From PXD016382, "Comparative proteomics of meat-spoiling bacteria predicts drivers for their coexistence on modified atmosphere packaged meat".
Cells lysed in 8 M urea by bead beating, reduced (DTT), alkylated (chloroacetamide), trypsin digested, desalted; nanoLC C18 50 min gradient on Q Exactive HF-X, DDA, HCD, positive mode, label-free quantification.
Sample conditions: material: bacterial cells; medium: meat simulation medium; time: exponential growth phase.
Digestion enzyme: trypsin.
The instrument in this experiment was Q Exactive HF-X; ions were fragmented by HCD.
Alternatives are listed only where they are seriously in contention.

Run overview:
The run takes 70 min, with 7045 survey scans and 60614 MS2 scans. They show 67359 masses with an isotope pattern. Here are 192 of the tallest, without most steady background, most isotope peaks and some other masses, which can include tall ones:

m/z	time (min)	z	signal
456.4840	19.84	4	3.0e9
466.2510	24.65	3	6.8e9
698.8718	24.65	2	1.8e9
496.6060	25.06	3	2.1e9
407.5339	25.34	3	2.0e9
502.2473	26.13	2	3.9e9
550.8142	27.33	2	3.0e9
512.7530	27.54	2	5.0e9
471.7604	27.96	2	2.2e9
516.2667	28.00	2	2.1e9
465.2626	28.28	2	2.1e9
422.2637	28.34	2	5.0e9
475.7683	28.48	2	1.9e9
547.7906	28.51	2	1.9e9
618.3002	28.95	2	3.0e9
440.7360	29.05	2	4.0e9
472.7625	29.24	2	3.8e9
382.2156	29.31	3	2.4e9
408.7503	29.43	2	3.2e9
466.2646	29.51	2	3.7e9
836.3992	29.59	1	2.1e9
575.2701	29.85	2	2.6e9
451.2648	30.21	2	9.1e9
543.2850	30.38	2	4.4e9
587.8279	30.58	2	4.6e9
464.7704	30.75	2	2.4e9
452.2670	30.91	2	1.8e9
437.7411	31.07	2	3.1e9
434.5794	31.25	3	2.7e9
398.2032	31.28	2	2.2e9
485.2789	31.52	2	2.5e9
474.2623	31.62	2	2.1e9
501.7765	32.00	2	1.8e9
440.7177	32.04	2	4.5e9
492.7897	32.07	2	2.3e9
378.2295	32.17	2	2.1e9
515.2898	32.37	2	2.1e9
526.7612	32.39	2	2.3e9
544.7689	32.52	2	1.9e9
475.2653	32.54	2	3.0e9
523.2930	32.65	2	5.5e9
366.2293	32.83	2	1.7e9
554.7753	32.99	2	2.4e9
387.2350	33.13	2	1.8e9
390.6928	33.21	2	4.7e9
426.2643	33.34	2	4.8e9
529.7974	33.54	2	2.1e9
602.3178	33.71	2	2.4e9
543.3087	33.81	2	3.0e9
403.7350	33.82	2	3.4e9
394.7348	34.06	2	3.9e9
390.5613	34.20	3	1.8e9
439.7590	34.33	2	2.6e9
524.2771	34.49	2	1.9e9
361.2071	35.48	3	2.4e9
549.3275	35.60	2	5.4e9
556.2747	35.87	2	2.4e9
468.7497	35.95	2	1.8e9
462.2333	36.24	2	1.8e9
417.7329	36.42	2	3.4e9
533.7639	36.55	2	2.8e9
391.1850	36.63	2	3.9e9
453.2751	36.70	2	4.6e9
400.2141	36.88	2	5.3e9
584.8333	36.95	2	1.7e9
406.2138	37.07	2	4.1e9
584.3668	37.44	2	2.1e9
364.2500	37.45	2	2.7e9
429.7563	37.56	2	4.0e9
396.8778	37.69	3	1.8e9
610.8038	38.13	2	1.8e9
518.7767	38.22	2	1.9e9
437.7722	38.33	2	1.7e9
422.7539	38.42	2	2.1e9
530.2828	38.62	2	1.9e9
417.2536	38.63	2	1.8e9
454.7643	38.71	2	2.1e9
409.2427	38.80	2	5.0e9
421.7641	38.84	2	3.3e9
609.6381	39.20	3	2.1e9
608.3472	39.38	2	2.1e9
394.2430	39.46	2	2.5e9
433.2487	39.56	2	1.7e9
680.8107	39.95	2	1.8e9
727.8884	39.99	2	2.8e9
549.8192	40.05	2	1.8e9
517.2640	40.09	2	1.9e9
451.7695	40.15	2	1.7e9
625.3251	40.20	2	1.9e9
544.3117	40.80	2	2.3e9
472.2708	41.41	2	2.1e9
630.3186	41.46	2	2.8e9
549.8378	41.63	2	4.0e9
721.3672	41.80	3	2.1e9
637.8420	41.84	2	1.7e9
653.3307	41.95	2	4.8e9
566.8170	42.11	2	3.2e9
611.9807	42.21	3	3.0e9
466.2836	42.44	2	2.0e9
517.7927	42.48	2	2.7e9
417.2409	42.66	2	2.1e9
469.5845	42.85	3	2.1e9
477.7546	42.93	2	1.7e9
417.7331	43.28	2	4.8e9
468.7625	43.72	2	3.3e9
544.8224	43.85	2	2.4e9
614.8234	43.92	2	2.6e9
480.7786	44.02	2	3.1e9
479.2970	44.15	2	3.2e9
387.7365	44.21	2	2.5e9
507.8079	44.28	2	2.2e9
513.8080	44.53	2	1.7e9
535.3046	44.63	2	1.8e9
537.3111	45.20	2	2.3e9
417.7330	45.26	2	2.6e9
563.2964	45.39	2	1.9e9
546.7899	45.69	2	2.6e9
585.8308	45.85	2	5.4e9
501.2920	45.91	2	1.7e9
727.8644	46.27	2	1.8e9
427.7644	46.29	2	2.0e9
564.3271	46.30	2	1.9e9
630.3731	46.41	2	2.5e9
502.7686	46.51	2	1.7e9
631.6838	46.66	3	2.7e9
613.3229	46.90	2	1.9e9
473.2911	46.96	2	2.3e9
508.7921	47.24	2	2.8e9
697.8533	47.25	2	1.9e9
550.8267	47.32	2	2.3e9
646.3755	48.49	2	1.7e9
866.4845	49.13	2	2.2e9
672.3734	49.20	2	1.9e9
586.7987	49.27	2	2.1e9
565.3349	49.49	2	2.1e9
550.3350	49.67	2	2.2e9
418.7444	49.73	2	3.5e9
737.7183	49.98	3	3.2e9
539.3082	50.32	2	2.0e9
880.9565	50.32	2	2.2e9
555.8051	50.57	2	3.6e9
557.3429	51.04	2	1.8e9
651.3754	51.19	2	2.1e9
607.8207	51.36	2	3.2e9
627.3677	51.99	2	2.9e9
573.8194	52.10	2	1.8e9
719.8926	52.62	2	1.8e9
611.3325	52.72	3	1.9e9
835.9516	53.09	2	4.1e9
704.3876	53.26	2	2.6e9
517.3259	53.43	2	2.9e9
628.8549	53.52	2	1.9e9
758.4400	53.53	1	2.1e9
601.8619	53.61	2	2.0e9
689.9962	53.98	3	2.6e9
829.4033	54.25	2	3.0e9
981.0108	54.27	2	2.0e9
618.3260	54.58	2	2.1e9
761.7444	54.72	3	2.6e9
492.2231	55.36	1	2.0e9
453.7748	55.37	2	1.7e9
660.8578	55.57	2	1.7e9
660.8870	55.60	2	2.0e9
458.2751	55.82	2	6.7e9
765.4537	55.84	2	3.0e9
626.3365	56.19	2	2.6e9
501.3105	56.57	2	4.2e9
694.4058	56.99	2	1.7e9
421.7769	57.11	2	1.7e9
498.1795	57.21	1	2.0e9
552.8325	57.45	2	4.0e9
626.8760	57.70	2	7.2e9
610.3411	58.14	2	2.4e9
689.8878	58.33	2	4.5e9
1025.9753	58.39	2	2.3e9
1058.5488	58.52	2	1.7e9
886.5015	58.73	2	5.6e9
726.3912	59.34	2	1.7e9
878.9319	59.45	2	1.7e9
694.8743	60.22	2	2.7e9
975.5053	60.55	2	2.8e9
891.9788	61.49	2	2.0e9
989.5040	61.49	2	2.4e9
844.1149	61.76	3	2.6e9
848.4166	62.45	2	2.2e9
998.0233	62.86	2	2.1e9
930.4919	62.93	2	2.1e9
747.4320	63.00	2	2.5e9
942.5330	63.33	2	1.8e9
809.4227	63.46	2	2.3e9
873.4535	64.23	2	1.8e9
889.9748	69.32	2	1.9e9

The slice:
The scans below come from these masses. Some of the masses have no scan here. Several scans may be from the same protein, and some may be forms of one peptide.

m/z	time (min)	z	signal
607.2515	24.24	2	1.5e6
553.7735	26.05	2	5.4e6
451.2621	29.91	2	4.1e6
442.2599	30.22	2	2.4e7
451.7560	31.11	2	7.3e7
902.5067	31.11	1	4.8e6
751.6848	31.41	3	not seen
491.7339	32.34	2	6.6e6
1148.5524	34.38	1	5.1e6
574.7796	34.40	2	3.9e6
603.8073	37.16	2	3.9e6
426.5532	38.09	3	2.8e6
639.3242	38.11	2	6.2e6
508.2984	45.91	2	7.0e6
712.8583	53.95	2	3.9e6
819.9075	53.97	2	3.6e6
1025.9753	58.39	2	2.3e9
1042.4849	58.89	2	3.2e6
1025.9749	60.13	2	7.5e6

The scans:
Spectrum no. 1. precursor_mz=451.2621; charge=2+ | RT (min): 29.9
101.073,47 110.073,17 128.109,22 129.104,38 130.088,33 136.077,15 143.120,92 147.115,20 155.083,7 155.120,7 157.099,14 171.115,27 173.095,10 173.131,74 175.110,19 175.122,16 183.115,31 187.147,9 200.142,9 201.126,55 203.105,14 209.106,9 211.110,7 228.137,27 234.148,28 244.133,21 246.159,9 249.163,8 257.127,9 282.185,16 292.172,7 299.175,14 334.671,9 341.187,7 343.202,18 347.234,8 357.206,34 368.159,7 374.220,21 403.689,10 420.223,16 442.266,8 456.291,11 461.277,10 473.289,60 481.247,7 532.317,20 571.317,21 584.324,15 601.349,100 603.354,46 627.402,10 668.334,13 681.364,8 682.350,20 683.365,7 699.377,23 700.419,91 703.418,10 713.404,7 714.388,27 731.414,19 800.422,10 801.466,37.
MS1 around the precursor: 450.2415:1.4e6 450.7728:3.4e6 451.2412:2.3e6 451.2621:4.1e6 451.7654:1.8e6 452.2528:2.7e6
Identified fragments: 147.115 is y1+, 234.148 is y2+, 347.234 is y3+, 461.277 is y4+, 532.317 is y5+, 603.354 is y6+, 731.414 is y7+, 171.115 is b2+, 299.175 is b3+, 129.104 is y1-H2O+, 130.088 is y1-NH3+, 713.404 is y7-H2O+, 714.388 is y7-NH3+, 357.206 is y7-H2O++, 143.120 is a2+, 257.127 is internal-AAN, 101.073 is imm Q
Match: GLQAANISK (good)

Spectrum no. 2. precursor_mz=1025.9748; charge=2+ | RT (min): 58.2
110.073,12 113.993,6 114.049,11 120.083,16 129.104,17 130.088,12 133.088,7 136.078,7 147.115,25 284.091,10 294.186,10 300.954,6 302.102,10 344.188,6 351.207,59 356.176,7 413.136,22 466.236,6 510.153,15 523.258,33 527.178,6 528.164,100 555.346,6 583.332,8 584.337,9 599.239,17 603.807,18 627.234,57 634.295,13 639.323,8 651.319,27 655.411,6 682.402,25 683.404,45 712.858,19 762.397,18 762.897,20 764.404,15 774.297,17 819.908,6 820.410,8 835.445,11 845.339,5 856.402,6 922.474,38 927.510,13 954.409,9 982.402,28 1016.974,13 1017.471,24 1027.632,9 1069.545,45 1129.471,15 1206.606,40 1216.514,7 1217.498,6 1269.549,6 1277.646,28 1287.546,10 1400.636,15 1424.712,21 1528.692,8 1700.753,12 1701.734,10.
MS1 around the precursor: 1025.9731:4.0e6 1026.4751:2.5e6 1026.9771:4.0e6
Identified fragments: 147.115 is y1+, 294.186 is y2+, 351.207 is y3+, 466.236 is y4+, 523.258 is y5+, 651.319 is y6+, 764.404 is y7+, 835.445 is y8+, 922.474 is y9+, 1069.545 is y10+, 1206.606 is y11+, 603.807 is y11++, 1277.646 is y12+, 639.323 is y12++, 1424.712 is y13+, 712.858 is y13++, 762.397 is y14++, 819.908 is y15++, 284.091 is b3+, 413.136 is b4+, 528.164 is b5+, 627.234 is b6+, 774.297 is b7+, 845.339 is b8+, 982.402 is b9+, 1129.471 is b10+, 1216.514 is b11+, 1287.546 is b12+, 1400.636 is b13+, 1528.692 is b14+, 1700.753 is b16+, 129.104 is y1-H2O+, 130.088 is y1-NH3+, 634.295 is y6-NH3+, 510.153 is b5-H2O+, 599.239 is a6+, 954.409 is a9+, 1016.974 is prec-H2O++, 302.102 is internal-GED, 356.176 is internal-FAH, 110.073 is imm H, 120.083 is imm F, 762.897 is y14++ iso1, 820.410 is y15++ iso1, 1017.471 is prec-H2O++ iso1
Match: EN(-17.03)GEDVFAHFSAIQGDGFK (fair)

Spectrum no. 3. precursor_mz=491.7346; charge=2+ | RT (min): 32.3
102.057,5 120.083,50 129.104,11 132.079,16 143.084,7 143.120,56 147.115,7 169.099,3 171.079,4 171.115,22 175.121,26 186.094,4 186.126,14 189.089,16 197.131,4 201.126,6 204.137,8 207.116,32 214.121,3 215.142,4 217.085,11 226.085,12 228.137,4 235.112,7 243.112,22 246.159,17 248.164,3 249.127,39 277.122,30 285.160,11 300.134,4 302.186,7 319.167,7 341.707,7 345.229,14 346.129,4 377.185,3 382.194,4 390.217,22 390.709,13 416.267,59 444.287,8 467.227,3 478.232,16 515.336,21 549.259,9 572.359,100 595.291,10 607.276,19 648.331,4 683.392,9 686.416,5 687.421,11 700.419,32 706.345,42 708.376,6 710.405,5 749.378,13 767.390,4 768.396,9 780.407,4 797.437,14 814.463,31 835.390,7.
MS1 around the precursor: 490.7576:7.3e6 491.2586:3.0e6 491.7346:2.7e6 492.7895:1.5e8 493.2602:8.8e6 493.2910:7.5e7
Identified fragments: 175.121 is y1+, 377.185 is y3+, 478.232 is y4+, 607.276 is y5+, 706.345 is y6+, 835.390 is y7+, 277.122 is b2+, 249.127 is a2+, 102.057 is imm E, 120.083 is imm F
Match: FEVETSDR (firm)

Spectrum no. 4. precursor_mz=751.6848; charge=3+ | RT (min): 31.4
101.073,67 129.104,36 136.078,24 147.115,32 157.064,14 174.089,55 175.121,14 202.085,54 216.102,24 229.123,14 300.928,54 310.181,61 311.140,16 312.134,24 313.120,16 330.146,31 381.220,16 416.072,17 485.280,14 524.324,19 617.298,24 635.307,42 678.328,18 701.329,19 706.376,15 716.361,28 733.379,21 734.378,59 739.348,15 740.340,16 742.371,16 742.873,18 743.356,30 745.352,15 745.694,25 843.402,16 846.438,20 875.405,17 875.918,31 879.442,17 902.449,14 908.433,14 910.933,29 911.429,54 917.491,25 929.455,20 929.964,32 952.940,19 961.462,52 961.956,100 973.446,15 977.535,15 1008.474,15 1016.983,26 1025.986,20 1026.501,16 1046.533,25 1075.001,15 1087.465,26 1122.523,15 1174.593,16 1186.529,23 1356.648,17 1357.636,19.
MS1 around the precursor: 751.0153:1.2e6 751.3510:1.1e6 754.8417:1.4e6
Identified fragments: none made
Match: no confident match

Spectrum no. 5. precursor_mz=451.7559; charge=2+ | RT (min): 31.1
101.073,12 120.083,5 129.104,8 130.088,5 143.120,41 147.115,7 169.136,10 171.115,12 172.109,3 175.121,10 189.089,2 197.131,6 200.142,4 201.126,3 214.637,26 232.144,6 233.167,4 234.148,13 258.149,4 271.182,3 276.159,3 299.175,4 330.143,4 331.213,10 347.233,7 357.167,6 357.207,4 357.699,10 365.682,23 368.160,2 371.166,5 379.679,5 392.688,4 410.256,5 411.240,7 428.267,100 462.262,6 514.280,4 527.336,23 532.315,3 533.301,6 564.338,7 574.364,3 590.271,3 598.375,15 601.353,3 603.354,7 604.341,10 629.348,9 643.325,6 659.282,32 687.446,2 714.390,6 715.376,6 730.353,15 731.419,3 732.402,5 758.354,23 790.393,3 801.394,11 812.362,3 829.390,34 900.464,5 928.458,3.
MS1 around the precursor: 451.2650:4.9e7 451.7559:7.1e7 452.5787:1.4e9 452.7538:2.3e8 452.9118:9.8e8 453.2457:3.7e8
Relative to scan 1, the neutral mass is about 0.99 Da heavier. The peaks in common include scan 1's b2+, b3+, y1+, y2+ and y3+. Shifted by that mass: that scan's y4+ to 462.262, y5+ to 533.301, y6+ to 604.341, y7+ to 732.402.
Identified fragments: 147.115 is y1+, 234.148 is y2+, 347.233 is y3+, 462.262 is y4+, 533.301 is y5+, 604.341 is y6+, 732.402 is y7+, 171.115 is b2+, 299.175 is b3+, 129.104 is y1-H2O+, 130.088 is y1-NH3+, 258.149 is y5-H2O++, 714.390 is y7-H2O+, 715.376 is y7-NH3+, 357.699 is y7-H2O++, 143.120 is a2+, 271.182 is a3+, 101.073 is imm Q
Match: GLQAAN(+0.98)ISK (firm)

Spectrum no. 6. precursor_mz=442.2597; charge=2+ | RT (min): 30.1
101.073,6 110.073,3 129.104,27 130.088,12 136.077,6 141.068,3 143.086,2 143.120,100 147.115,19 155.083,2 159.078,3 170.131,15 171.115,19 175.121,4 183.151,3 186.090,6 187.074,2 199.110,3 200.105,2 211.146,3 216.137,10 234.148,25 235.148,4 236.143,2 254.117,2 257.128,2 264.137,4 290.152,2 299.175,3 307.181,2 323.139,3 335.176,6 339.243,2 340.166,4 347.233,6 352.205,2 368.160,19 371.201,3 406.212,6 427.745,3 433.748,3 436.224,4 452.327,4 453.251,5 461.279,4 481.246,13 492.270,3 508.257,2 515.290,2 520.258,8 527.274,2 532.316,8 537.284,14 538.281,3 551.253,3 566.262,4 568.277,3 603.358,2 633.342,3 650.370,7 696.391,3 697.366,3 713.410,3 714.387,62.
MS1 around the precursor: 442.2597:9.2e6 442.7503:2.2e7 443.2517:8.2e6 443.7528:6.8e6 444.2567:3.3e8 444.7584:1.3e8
Identified fragments: none made
Match: no reliable match

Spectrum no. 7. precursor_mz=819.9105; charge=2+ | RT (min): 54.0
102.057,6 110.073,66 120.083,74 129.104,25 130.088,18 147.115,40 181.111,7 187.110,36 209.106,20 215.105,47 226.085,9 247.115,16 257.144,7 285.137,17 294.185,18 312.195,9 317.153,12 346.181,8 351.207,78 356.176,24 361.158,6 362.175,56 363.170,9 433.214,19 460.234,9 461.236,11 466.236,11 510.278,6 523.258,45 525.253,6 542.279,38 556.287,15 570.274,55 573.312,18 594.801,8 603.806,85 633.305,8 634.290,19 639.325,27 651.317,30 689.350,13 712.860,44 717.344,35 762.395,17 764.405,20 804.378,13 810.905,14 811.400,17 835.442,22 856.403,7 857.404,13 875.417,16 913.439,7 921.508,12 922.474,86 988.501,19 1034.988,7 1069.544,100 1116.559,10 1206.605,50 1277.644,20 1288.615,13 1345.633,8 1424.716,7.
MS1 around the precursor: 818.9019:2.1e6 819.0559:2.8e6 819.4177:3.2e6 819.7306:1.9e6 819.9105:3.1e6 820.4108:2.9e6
Identified fragments: 147.115 is y1+, 294.185 is y2+, 351.207 is y3+, 466.236 is y4+, 523.258 is y5+, 651.317 is y6+, 764.405 is y7+, 835.442 is y8+, 922.474 is y9+, 1069.544 is y10+, 1206.605 is y11+, 603.806 is y11++, 1277.644 is y12+, 639.325 is y12++, 1424.716 is y13+, 712.860 is y13++, 762.395 is y14++, 215.105 is b2+, 362.175 is b3+, 433.214 is b4+, 570.274 is b5+, 717.344 is b6+, 804.378 is b7+, 875.417 is b8+, 988.501 is b9+, 1116.559 is b10+, 1288.615 is b12+, 1345.633 is b13+, 129.104 is y1-H2O+, 130.088 is y1-NH3+, 633.305 is y6-H2O+, 634.290 is y6-NH3+, 594.801 is y11-H2O++, 857.404 is b8-H2O+, 187.110 is a2+, 542.279 is a5+, 689.350 is a6+, 810.905 is prec-H2O++, 811.400 is prec-NH3++, 181.111 is internal-AH-CO, 209.106 is internal-AH, 257.144 is internal-HF-CO, 285.137 is internal-HF, 356.176 is internal-FAH, 110.073 is imm H, 120.083 is imm F
Match: DVFAHFSAIQGDGFK (firm)

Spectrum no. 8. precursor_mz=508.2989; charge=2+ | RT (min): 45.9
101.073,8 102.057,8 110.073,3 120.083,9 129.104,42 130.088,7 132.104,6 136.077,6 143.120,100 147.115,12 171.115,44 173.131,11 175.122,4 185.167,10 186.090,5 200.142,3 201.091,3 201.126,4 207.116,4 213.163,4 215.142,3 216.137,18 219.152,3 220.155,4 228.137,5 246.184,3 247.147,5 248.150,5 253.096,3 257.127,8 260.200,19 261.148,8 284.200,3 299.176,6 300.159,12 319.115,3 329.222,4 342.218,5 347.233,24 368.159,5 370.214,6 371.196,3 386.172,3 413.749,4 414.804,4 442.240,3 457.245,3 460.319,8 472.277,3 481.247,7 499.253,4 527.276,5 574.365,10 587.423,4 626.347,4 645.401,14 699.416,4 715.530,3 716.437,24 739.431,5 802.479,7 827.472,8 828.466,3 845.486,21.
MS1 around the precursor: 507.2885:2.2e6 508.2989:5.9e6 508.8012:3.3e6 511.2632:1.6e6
Against scan 5, this peptide measures about 113.09 Da heavier. Shared peaks include scan 5's b2+. Moved by the same mass: that scan's y1+ to 260.200 (y2+ here), y2+ to 347.233 (y3+ here), y3+ to 460.319 (y4+ here), y7+ to 845.486 (y8+ here).
Identified fragments: 132.104 is y1+, 260.200 is y2+, 347.233 is y3+, 460.319 is y4+, 574.365 is y5+, 645.401 is y6+, 716.437 is y7+, 845.486 is y8+, 171.115 is b2+, 300.159 is b3+, 371.196 is b4+, 442.240 is b5+, 329.222 is y3-H2O+, 699.416 is y7-NH3+, 827.472 is y8-H2O+, 143.120 is a2+, 173.131 is internal-IS-CO, 186.090 is internal-AN, 200.142 is internal-NI-CO, 201.091 is internal-Q(+0.98)A, 201.126 is internal-IS, 216.137 is internal-SK, 228.137 is internal-NI, 257.127 is internal-AAN, 299.176 is internal-ANI, 370.214 is internal-AANI, 386.172 is internal-Q(+0.98)AAN
Match: GLQ(+0.98)AANISKL (firm)

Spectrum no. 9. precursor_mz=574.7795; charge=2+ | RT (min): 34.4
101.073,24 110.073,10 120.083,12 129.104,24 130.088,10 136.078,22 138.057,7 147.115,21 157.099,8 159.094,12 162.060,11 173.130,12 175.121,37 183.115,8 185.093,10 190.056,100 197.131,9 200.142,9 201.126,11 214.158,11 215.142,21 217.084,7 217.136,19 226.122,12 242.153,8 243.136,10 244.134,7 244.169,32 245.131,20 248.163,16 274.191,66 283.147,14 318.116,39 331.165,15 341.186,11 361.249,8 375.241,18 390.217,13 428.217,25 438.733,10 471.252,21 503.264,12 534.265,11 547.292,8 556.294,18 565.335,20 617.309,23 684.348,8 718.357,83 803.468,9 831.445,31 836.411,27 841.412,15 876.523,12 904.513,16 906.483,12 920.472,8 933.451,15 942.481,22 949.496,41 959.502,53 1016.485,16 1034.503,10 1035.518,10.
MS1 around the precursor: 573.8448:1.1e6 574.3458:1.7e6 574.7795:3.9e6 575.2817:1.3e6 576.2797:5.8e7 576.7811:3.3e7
Identified fragments: 175.121 is y1+, 274.191 is y2+, 503.264 is y4+, 617.309 is y5+, 718.357 is y6+, 831.445 is y7+, 959.502 is y8+, 190.056 is b1+, 318.116 is b2+, 942.481 is y8-NH3+, 471.252 is y8-H2O++, 162.060 is a1+, 197.131 is internal-LT-H2O, 214.158 is internal-QL-CO, 215.142 is internal-LT, 242.153 is internal-QL, 101.073 is imm Q
Match: (+42.01)-M(+15.99)QLTNNDVR (firm)

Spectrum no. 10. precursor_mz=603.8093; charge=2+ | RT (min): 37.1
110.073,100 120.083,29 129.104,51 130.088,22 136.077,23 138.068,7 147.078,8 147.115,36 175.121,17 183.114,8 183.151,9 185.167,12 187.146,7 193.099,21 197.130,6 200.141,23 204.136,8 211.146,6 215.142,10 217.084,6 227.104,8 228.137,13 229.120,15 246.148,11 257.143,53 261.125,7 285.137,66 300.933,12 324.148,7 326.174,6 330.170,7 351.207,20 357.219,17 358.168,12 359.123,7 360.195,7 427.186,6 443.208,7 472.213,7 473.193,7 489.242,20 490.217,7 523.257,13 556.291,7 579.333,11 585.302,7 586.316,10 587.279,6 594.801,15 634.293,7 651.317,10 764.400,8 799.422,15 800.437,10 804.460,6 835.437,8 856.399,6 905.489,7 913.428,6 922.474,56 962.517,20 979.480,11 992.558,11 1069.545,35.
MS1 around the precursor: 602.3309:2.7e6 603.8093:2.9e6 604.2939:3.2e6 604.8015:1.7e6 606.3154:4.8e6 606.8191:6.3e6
Against scan 7, the neutral mass is about 432.20 Da lighter. Shared peaks include that scan's y1+, y3+, y5+, y6+, y7+, y8+, y9+ and y10+. Shifted by that mass: scan 7's b6+ to 285.137 (b2+ here), b8+ to 443.208 (b4+ here), b9+ to 556.291 (b5+ here), b12+ to 856.399 (b8+ here), b13+ to 913.428 (b9+ here).
Identified fragments: 147.115 is y1+, 351.207 is y3+, 523.257 is y5+, 651.317 is y6+, 764.400 is y7+, 835.437 is y8+, 922.474 is y9+, 1069.545 is y10+, 285.137 is b2+, 443.208 is b4+, 556.291 is b5+, 856.399 is b8+, 913.428 is b9+, 129.104 is y1-H2O+, 130.088 is y1-NH3+, 634.293 is y6-NH3+, 257.143 is a2+, 594.801 is prec-H2O++, 110.073 is imm H, 120.083 is imm F
Match: HFSAIQGDGFK (firm)

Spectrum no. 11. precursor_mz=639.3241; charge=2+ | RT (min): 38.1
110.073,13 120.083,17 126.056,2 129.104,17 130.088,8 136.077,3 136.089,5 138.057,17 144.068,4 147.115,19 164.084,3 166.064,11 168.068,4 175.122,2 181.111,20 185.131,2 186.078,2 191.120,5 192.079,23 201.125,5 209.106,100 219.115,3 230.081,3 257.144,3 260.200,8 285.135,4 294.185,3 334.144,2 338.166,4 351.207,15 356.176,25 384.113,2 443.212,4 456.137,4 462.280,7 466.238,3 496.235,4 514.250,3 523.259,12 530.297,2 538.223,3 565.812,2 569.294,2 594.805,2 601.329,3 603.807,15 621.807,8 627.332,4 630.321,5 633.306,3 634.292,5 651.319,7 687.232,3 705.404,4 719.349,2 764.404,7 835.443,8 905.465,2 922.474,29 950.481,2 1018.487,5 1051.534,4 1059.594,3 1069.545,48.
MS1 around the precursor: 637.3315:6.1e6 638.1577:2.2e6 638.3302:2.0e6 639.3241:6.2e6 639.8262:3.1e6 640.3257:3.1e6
Compared with scan 10, this peptide measures about 71.03 Da heavier. Recurring here: that scan's y1+, y3+, y5+, y6+, y7+, y8+, y9+ and y10+. Moved by the same mass: scan 10's b2+ to 356.176 (b3+ here), b4+ to 514.250 (b5+ here), b5+ to 627.332 (b6+ here).
Identified fragments: 147.115 is y1+, 294.185 is y2+, 351.207 is y3+, 466.238 is y4+, 523.259 is y5+, 651.319 is y6+, 764.404 is y7+, 835.443 is y8+, 922.474 is y9+, 1069.545 is y10+, 603.807 is y11++, 209.106 is b2+, 356.176 is b3+, 443.212 is b4+, 514.250 is b5+, 627.332 is b6+, 129.104 is y1-H2O+, 130.088 is y1-NH3+, 633.306 is y6-H2O+, 634.292 is y6-NH3+, 1051.534 is y10-H2O+, 594.805 is y11-H2O++, 338.166 is b3-H2O+, 496.235 is b5-H2O+, 181.111 is a2+, 630.321 is prec-H2O++, 185.131 is internal-AI, 230.081 is internal-GDG, 110.073 is imm H, 120.083 is imm F
Match: AHFSAIQGDGFK (firm)

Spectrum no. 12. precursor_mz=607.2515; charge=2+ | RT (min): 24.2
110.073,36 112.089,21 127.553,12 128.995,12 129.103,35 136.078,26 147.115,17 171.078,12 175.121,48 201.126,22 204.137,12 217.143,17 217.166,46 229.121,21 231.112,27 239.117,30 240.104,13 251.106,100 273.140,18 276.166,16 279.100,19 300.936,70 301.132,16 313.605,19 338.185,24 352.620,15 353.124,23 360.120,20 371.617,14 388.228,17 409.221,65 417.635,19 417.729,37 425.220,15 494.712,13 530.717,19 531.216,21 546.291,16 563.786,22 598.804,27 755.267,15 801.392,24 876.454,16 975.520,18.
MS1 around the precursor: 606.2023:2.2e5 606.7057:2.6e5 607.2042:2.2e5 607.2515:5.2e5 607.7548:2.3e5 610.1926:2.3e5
Identified fragments: none made
Match: no confident match

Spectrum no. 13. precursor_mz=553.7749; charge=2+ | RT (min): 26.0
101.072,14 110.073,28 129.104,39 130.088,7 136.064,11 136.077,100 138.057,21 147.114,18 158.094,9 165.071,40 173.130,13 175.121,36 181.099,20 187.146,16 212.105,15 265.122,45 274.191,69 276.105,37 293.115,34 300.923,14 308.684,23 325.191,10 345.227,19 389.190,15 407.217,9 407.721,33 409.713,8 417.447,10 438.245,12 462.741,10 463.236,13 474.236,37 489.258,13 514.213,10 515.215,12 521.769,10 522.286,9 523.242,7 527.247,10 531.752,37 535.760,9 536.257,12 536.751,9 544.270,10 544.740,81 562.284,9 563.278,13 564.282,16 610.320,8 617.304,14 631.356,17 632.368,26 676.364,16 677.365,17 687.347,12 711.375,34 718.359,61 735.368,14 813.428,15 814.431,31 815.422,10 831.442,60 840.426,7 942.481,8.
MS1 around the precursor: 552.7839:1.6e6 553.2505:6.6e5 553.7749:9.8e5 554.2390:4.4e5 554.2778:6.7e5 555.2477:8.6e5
Against scan 9, this peptide measures about 42.01 Da lighter. The peaks in common include scan 9's y1+, y2+, y5+, y6+ and y7+. Moved by the same mass: scan 9's b2+ to 276.105.
Identified fragments: 175.121 is y1+, 274.191 is y2+, 617.304 is y5+, 718.359 is y6+, 831.442 is y7+, 276.105 is b2+, 389.190 is b3+, 158.094 is y1-NH3+, 813.428 is y7-H2O+, 407.217 is y7-H2O++, 942.481 is y8-NH3+, 212.105 is b2-CH4SO+, 325.191 is b3-CH4SO+, 101.072 is imm Q
Match: M(+15.99)QLTNNDVR (firm)

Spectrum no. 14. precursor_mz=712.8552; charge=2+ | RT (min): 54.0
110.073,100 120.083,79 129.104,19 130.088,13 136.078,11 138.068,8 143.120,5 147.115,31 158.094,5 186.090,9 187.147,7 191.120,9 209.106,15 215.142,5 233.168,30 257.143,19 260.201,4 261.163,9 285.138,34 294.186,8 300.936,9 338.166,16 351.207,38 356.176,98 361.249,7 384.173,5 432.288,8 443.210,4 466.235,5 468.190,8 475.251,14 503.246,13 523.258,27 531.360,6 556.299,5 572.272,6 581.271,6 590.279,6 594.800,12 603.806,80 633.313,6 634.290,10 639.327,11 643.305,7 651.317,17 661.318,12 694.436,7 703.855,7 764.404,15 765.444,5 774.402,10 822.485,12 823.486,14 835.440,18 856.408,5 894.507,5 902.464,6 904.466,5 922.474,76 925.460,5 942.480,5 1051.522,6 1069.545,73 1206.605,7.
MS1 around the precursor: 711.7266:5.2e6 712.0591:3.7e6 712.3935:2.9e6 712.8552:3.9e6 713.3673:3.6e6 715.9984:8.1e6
Against scan 11, this peptide measures about 147.06 Da heavier. Recurring here: scan 11's y4+, y5+, y6+, y7+, y8+, y9+, y10+ and y11++. Moved by the same mass: that scan's b2+ to 356.176 (b3+ here), b3+ to 503.246 (b4+ here), b4+ to 590.279 (b5+ here), b5+ to 661.318 (b6+ here), b6+ to 774.402 (b7+ here).
Identified fragments: 147.115 is y1+, 294.186 is y2+, 351.207 is y3+, 466.235 is y4+, 523.258 is y5+, 651.317 is y6+, 764.404 is y7+, 835.440 is y8+, 922.474 is y9+, 1069.545 is y10+, 1206.605 is y11+, 603.806 is y11++, 639.327 is y12++, 356.176 is b3+, 503.246 is b4+, 590.279 is b5+, 661.318 is b6+, 774.402 is b7+, 902.464 is b8+, 129.104 is y1-H2O+, 130.088 is y1-NH3+, 633.313 is y6-H2O+, 634.290 is y6-NH3+, 904.466 is y9-H2O+, 594.800 is y11-H2O++, 338.166 is b3-H2O+, 572.272 is b5-H2O+, 643.305 is b6-H2O+, 191.120 is a2+, 475.251 is a4+, 703.855 is prec-H2O++, 158.094 is internal-QG-CO, 186.090 is internal-QG, 209.106 is internal-AH, 257.143 is internal-HF-CO, 285.138 is internal-HF, 443.210 is internal-AHFS, 110.073 is imm H, 120.083 is imm F
Match: FAHFSAIQGDGFK (good)

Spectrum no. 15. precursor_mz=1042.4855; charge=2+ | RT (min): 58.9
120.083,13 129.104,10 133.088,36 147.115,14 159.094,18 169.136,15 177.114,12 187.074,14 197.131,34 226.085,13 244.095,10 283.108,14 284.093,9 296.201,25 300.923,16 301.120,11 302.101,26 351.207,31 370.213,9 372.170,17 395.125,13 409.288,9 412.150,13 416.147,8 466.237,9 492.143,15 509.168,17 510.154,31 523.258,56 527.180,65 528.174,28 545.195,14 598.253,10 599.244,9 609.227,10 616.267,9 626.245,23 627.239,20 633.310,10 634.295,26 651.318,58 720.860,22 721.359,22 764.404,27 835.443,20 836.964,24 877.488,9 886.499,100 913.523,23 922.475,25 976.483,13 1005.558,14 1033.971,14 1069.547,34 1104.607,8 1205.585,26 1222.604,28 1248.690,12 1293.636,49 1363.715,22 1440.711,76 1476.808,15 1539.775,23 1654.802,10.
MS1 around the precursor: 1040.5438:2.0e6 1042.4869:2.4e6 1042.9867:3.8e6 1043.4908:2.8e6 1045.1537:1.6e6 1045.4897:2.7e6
Against scan 7, the neutral mass is about 445.15 Da heavier. The peaks in common include scan 7's y3+, y4+, y5+, y6+, y7+, y8+, y9+ and y10+.
Identified fragments: 147.115 is y1+, 351.207 is y3+, 466.237 is y4+, 523.258 is y5+, 651.318 is y6+, 764.404 is y7+, 835.443 is y8+, 922.475 is y9+, 1069.547 is y10+, 1222.604 is y11+, 1293.636 is y12+, 1440.711 is y13+, 720.860 is y13++, 1539.775 is y14+, 1654.802 is y15+, 244.095 is b2+, 301.120 is b3+, 545.195 is b5+, 129.104 is y1-H2O+, 633.310 is y6-H2O+, 634.295 is y6-NH3+, 1205.585 is y11-NH3+, 226.085 is b2-H2O+, 283.108 is b3-H2O+, 284.093 is b3-NH3+, 412.150 is b4-H2O+, 527.180 is b5-H2O+, 626.245 is b6-H2O+, 627.239 is b6-NH3+, 616.267 is b11-H2O++, 1033.971 is prec-NH3++, 187.074 is internal-GE, 302.101 is internal-GED, 370.213 is internal-AIQG, 372.170 is internal-FAH(+15.99), 416.147 is internal-NGED, 120.083 is imm F, 721.359 is y13++ iso1
Match: ENGEDVFAH(+15.99)FSAIQGDGFK (good)

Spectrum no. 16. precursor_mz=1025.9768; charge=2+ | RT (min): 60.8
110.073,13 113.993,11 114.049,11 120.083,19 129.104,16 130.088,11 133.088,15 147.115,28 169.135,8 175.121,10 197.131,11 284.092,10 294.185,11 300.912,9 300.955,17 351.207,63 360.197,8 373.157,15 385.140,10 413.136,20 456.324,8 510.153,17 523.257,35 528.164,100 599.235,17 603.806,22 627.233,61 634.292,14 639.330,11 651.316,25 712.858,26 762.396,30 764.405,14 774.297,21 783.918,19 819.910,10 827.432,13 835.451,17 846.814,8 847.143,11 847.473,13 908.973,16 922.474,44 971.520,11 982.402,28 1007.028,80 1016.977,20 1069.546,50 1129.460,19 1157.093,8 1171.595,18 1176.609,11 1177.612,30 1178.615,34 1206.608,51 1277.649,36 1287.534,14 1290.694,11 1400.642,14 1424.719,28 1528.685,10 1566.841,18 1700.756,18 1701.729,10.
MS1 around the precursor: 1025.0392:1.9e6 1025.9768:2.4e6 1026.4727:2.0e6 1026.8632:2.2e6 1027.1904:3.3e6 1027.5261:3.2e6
Compared with scan 15, this peptide measures about 33.02 Da lighter. Recurring here: scan 15's y1+, y3+, y5+, y6+, y7+, y9+ and y10+.
Identified fragments: 147.115 is y1+, 294.185 is y2+, 351.207 is y3+, 523.257 is y5+, 651.316 is y6+, 764.405 is y7+, 922.474 is y9+, 1069.546 is y10+, 1206.608 is y11+, 603.806 is y11++, 1277.649 is y12+, 639.330 is y12++, 1424.719 is y13+, 712.858 is y13++, 762.396 is y14++, 819.910 is y15++, 284.092 is b3+, 413.136 is b4+, 528.164 is b5+, 627.233 is b6+, 774.297 is b7+, 982.402 is b9+, 1287.534 is b12+, 1400.642 is b13+, 1528.685 is b14+, 1700.756 is b16+, 129.104 is y1-H2O+, 130.088 is y1-NH3+, 634.292 is y6-NH3+, 510.153 is b5-H2O+, 385.140 is a4+, 599.235 is a6+, 1016.977 is prec-H2O++, 110.073 is imm H, 120.083 is imm F
Match: EN(-17.03)GEDVFAHFSAIQGDGFK (fair)

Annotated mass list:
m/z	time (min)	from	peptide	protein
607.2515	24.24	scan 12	unassigned	-
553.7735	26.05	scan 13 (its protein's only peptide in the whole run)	M(+15.99)QLTNNDVR	Phosphatase PAP2 family protein (A0AB35FXY4) (rests on one peptide)
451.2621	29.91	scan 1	GLQAANISK	Cold shock protein CspA (A0A9Q3XSB7)
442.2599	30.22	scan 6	unassigned	-
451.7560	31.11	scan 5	GLQAAN(+0.98)ISK	Cold shock protein CspA (A0A9Q3XSB7)
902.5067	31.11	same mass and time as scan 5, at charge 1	GLQAAN(+0.98)ISK	Cold shock protein CspA (A0A9Q3XSB7)
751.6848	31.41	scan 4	unassigned	-
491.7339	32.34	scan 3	FEVETSDR	Cold shock protein CspA (A0A9Q3XSB7)
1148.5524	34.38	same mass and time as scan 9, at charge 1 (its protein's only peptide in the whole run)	(+42.01)-M(+15.99)QLTNNDVR	Phosphatase PAP2 family protein (A0AB35FXY4) (rests on one peptide)
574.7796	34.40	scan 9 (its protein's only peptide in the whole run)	(+42.01)-M(+15.99)QLTNNDVR	Phosphatase PAP2 family protein (A0AB35FXY4) (rests on one peptide)
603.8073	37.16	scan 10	HFSAIQGDGFK	Cold shock protein CspA (A0A9Q3XSB7)
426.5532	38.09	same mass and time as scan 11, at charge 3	AHFSAIQGDGFK	Cold shock protein CspA (A0A9Q3XSB7)
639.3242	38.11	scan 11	AHFSAIQGDGFK	Cold shock protein CspA (A0A9Q3XSB7)
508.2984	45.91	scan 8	GLQ(+0.98)AANISKL	Cold shock protein CspA (A0A9Q3XSB7)
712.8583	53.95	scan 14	FAHFSAIQGDGFK	Cold shock protein CspA (A0A9Q3XSB7)
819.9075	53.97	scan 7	DVFAHFSAIQGDGFK	Cold shock protein CspA (A0A9Q3XSB7)
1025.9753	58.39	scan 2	EN(-17.03)GEDVFAHFSAIQGDGFK (uncertain)	Cold shock protein CspA (A0A9Q3XSB7), if the peptide is right
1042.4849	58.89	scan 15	ENGEDVFAH(+15.99)FSAIQGDGFK	Cold shock protein CspA (A0A9Q3XSB7)
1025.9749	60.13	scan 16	EN(-17.03)GEDVFAHFSAIQGDGFK (uncertain)	Cold shock protein CspA (A0A9Q3XSB7), if the peptide is right

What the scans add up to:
- Scans 1, 3, 5, 7, 8, 10, 11, 14 and 15: 8 peptides of Cold shock protein CspA (C122C_0207, A0A9Q3XSB7). These scans cover residues 21-39 and 49-66 of its 66 residues. Scans 2 and 16 may belong here too.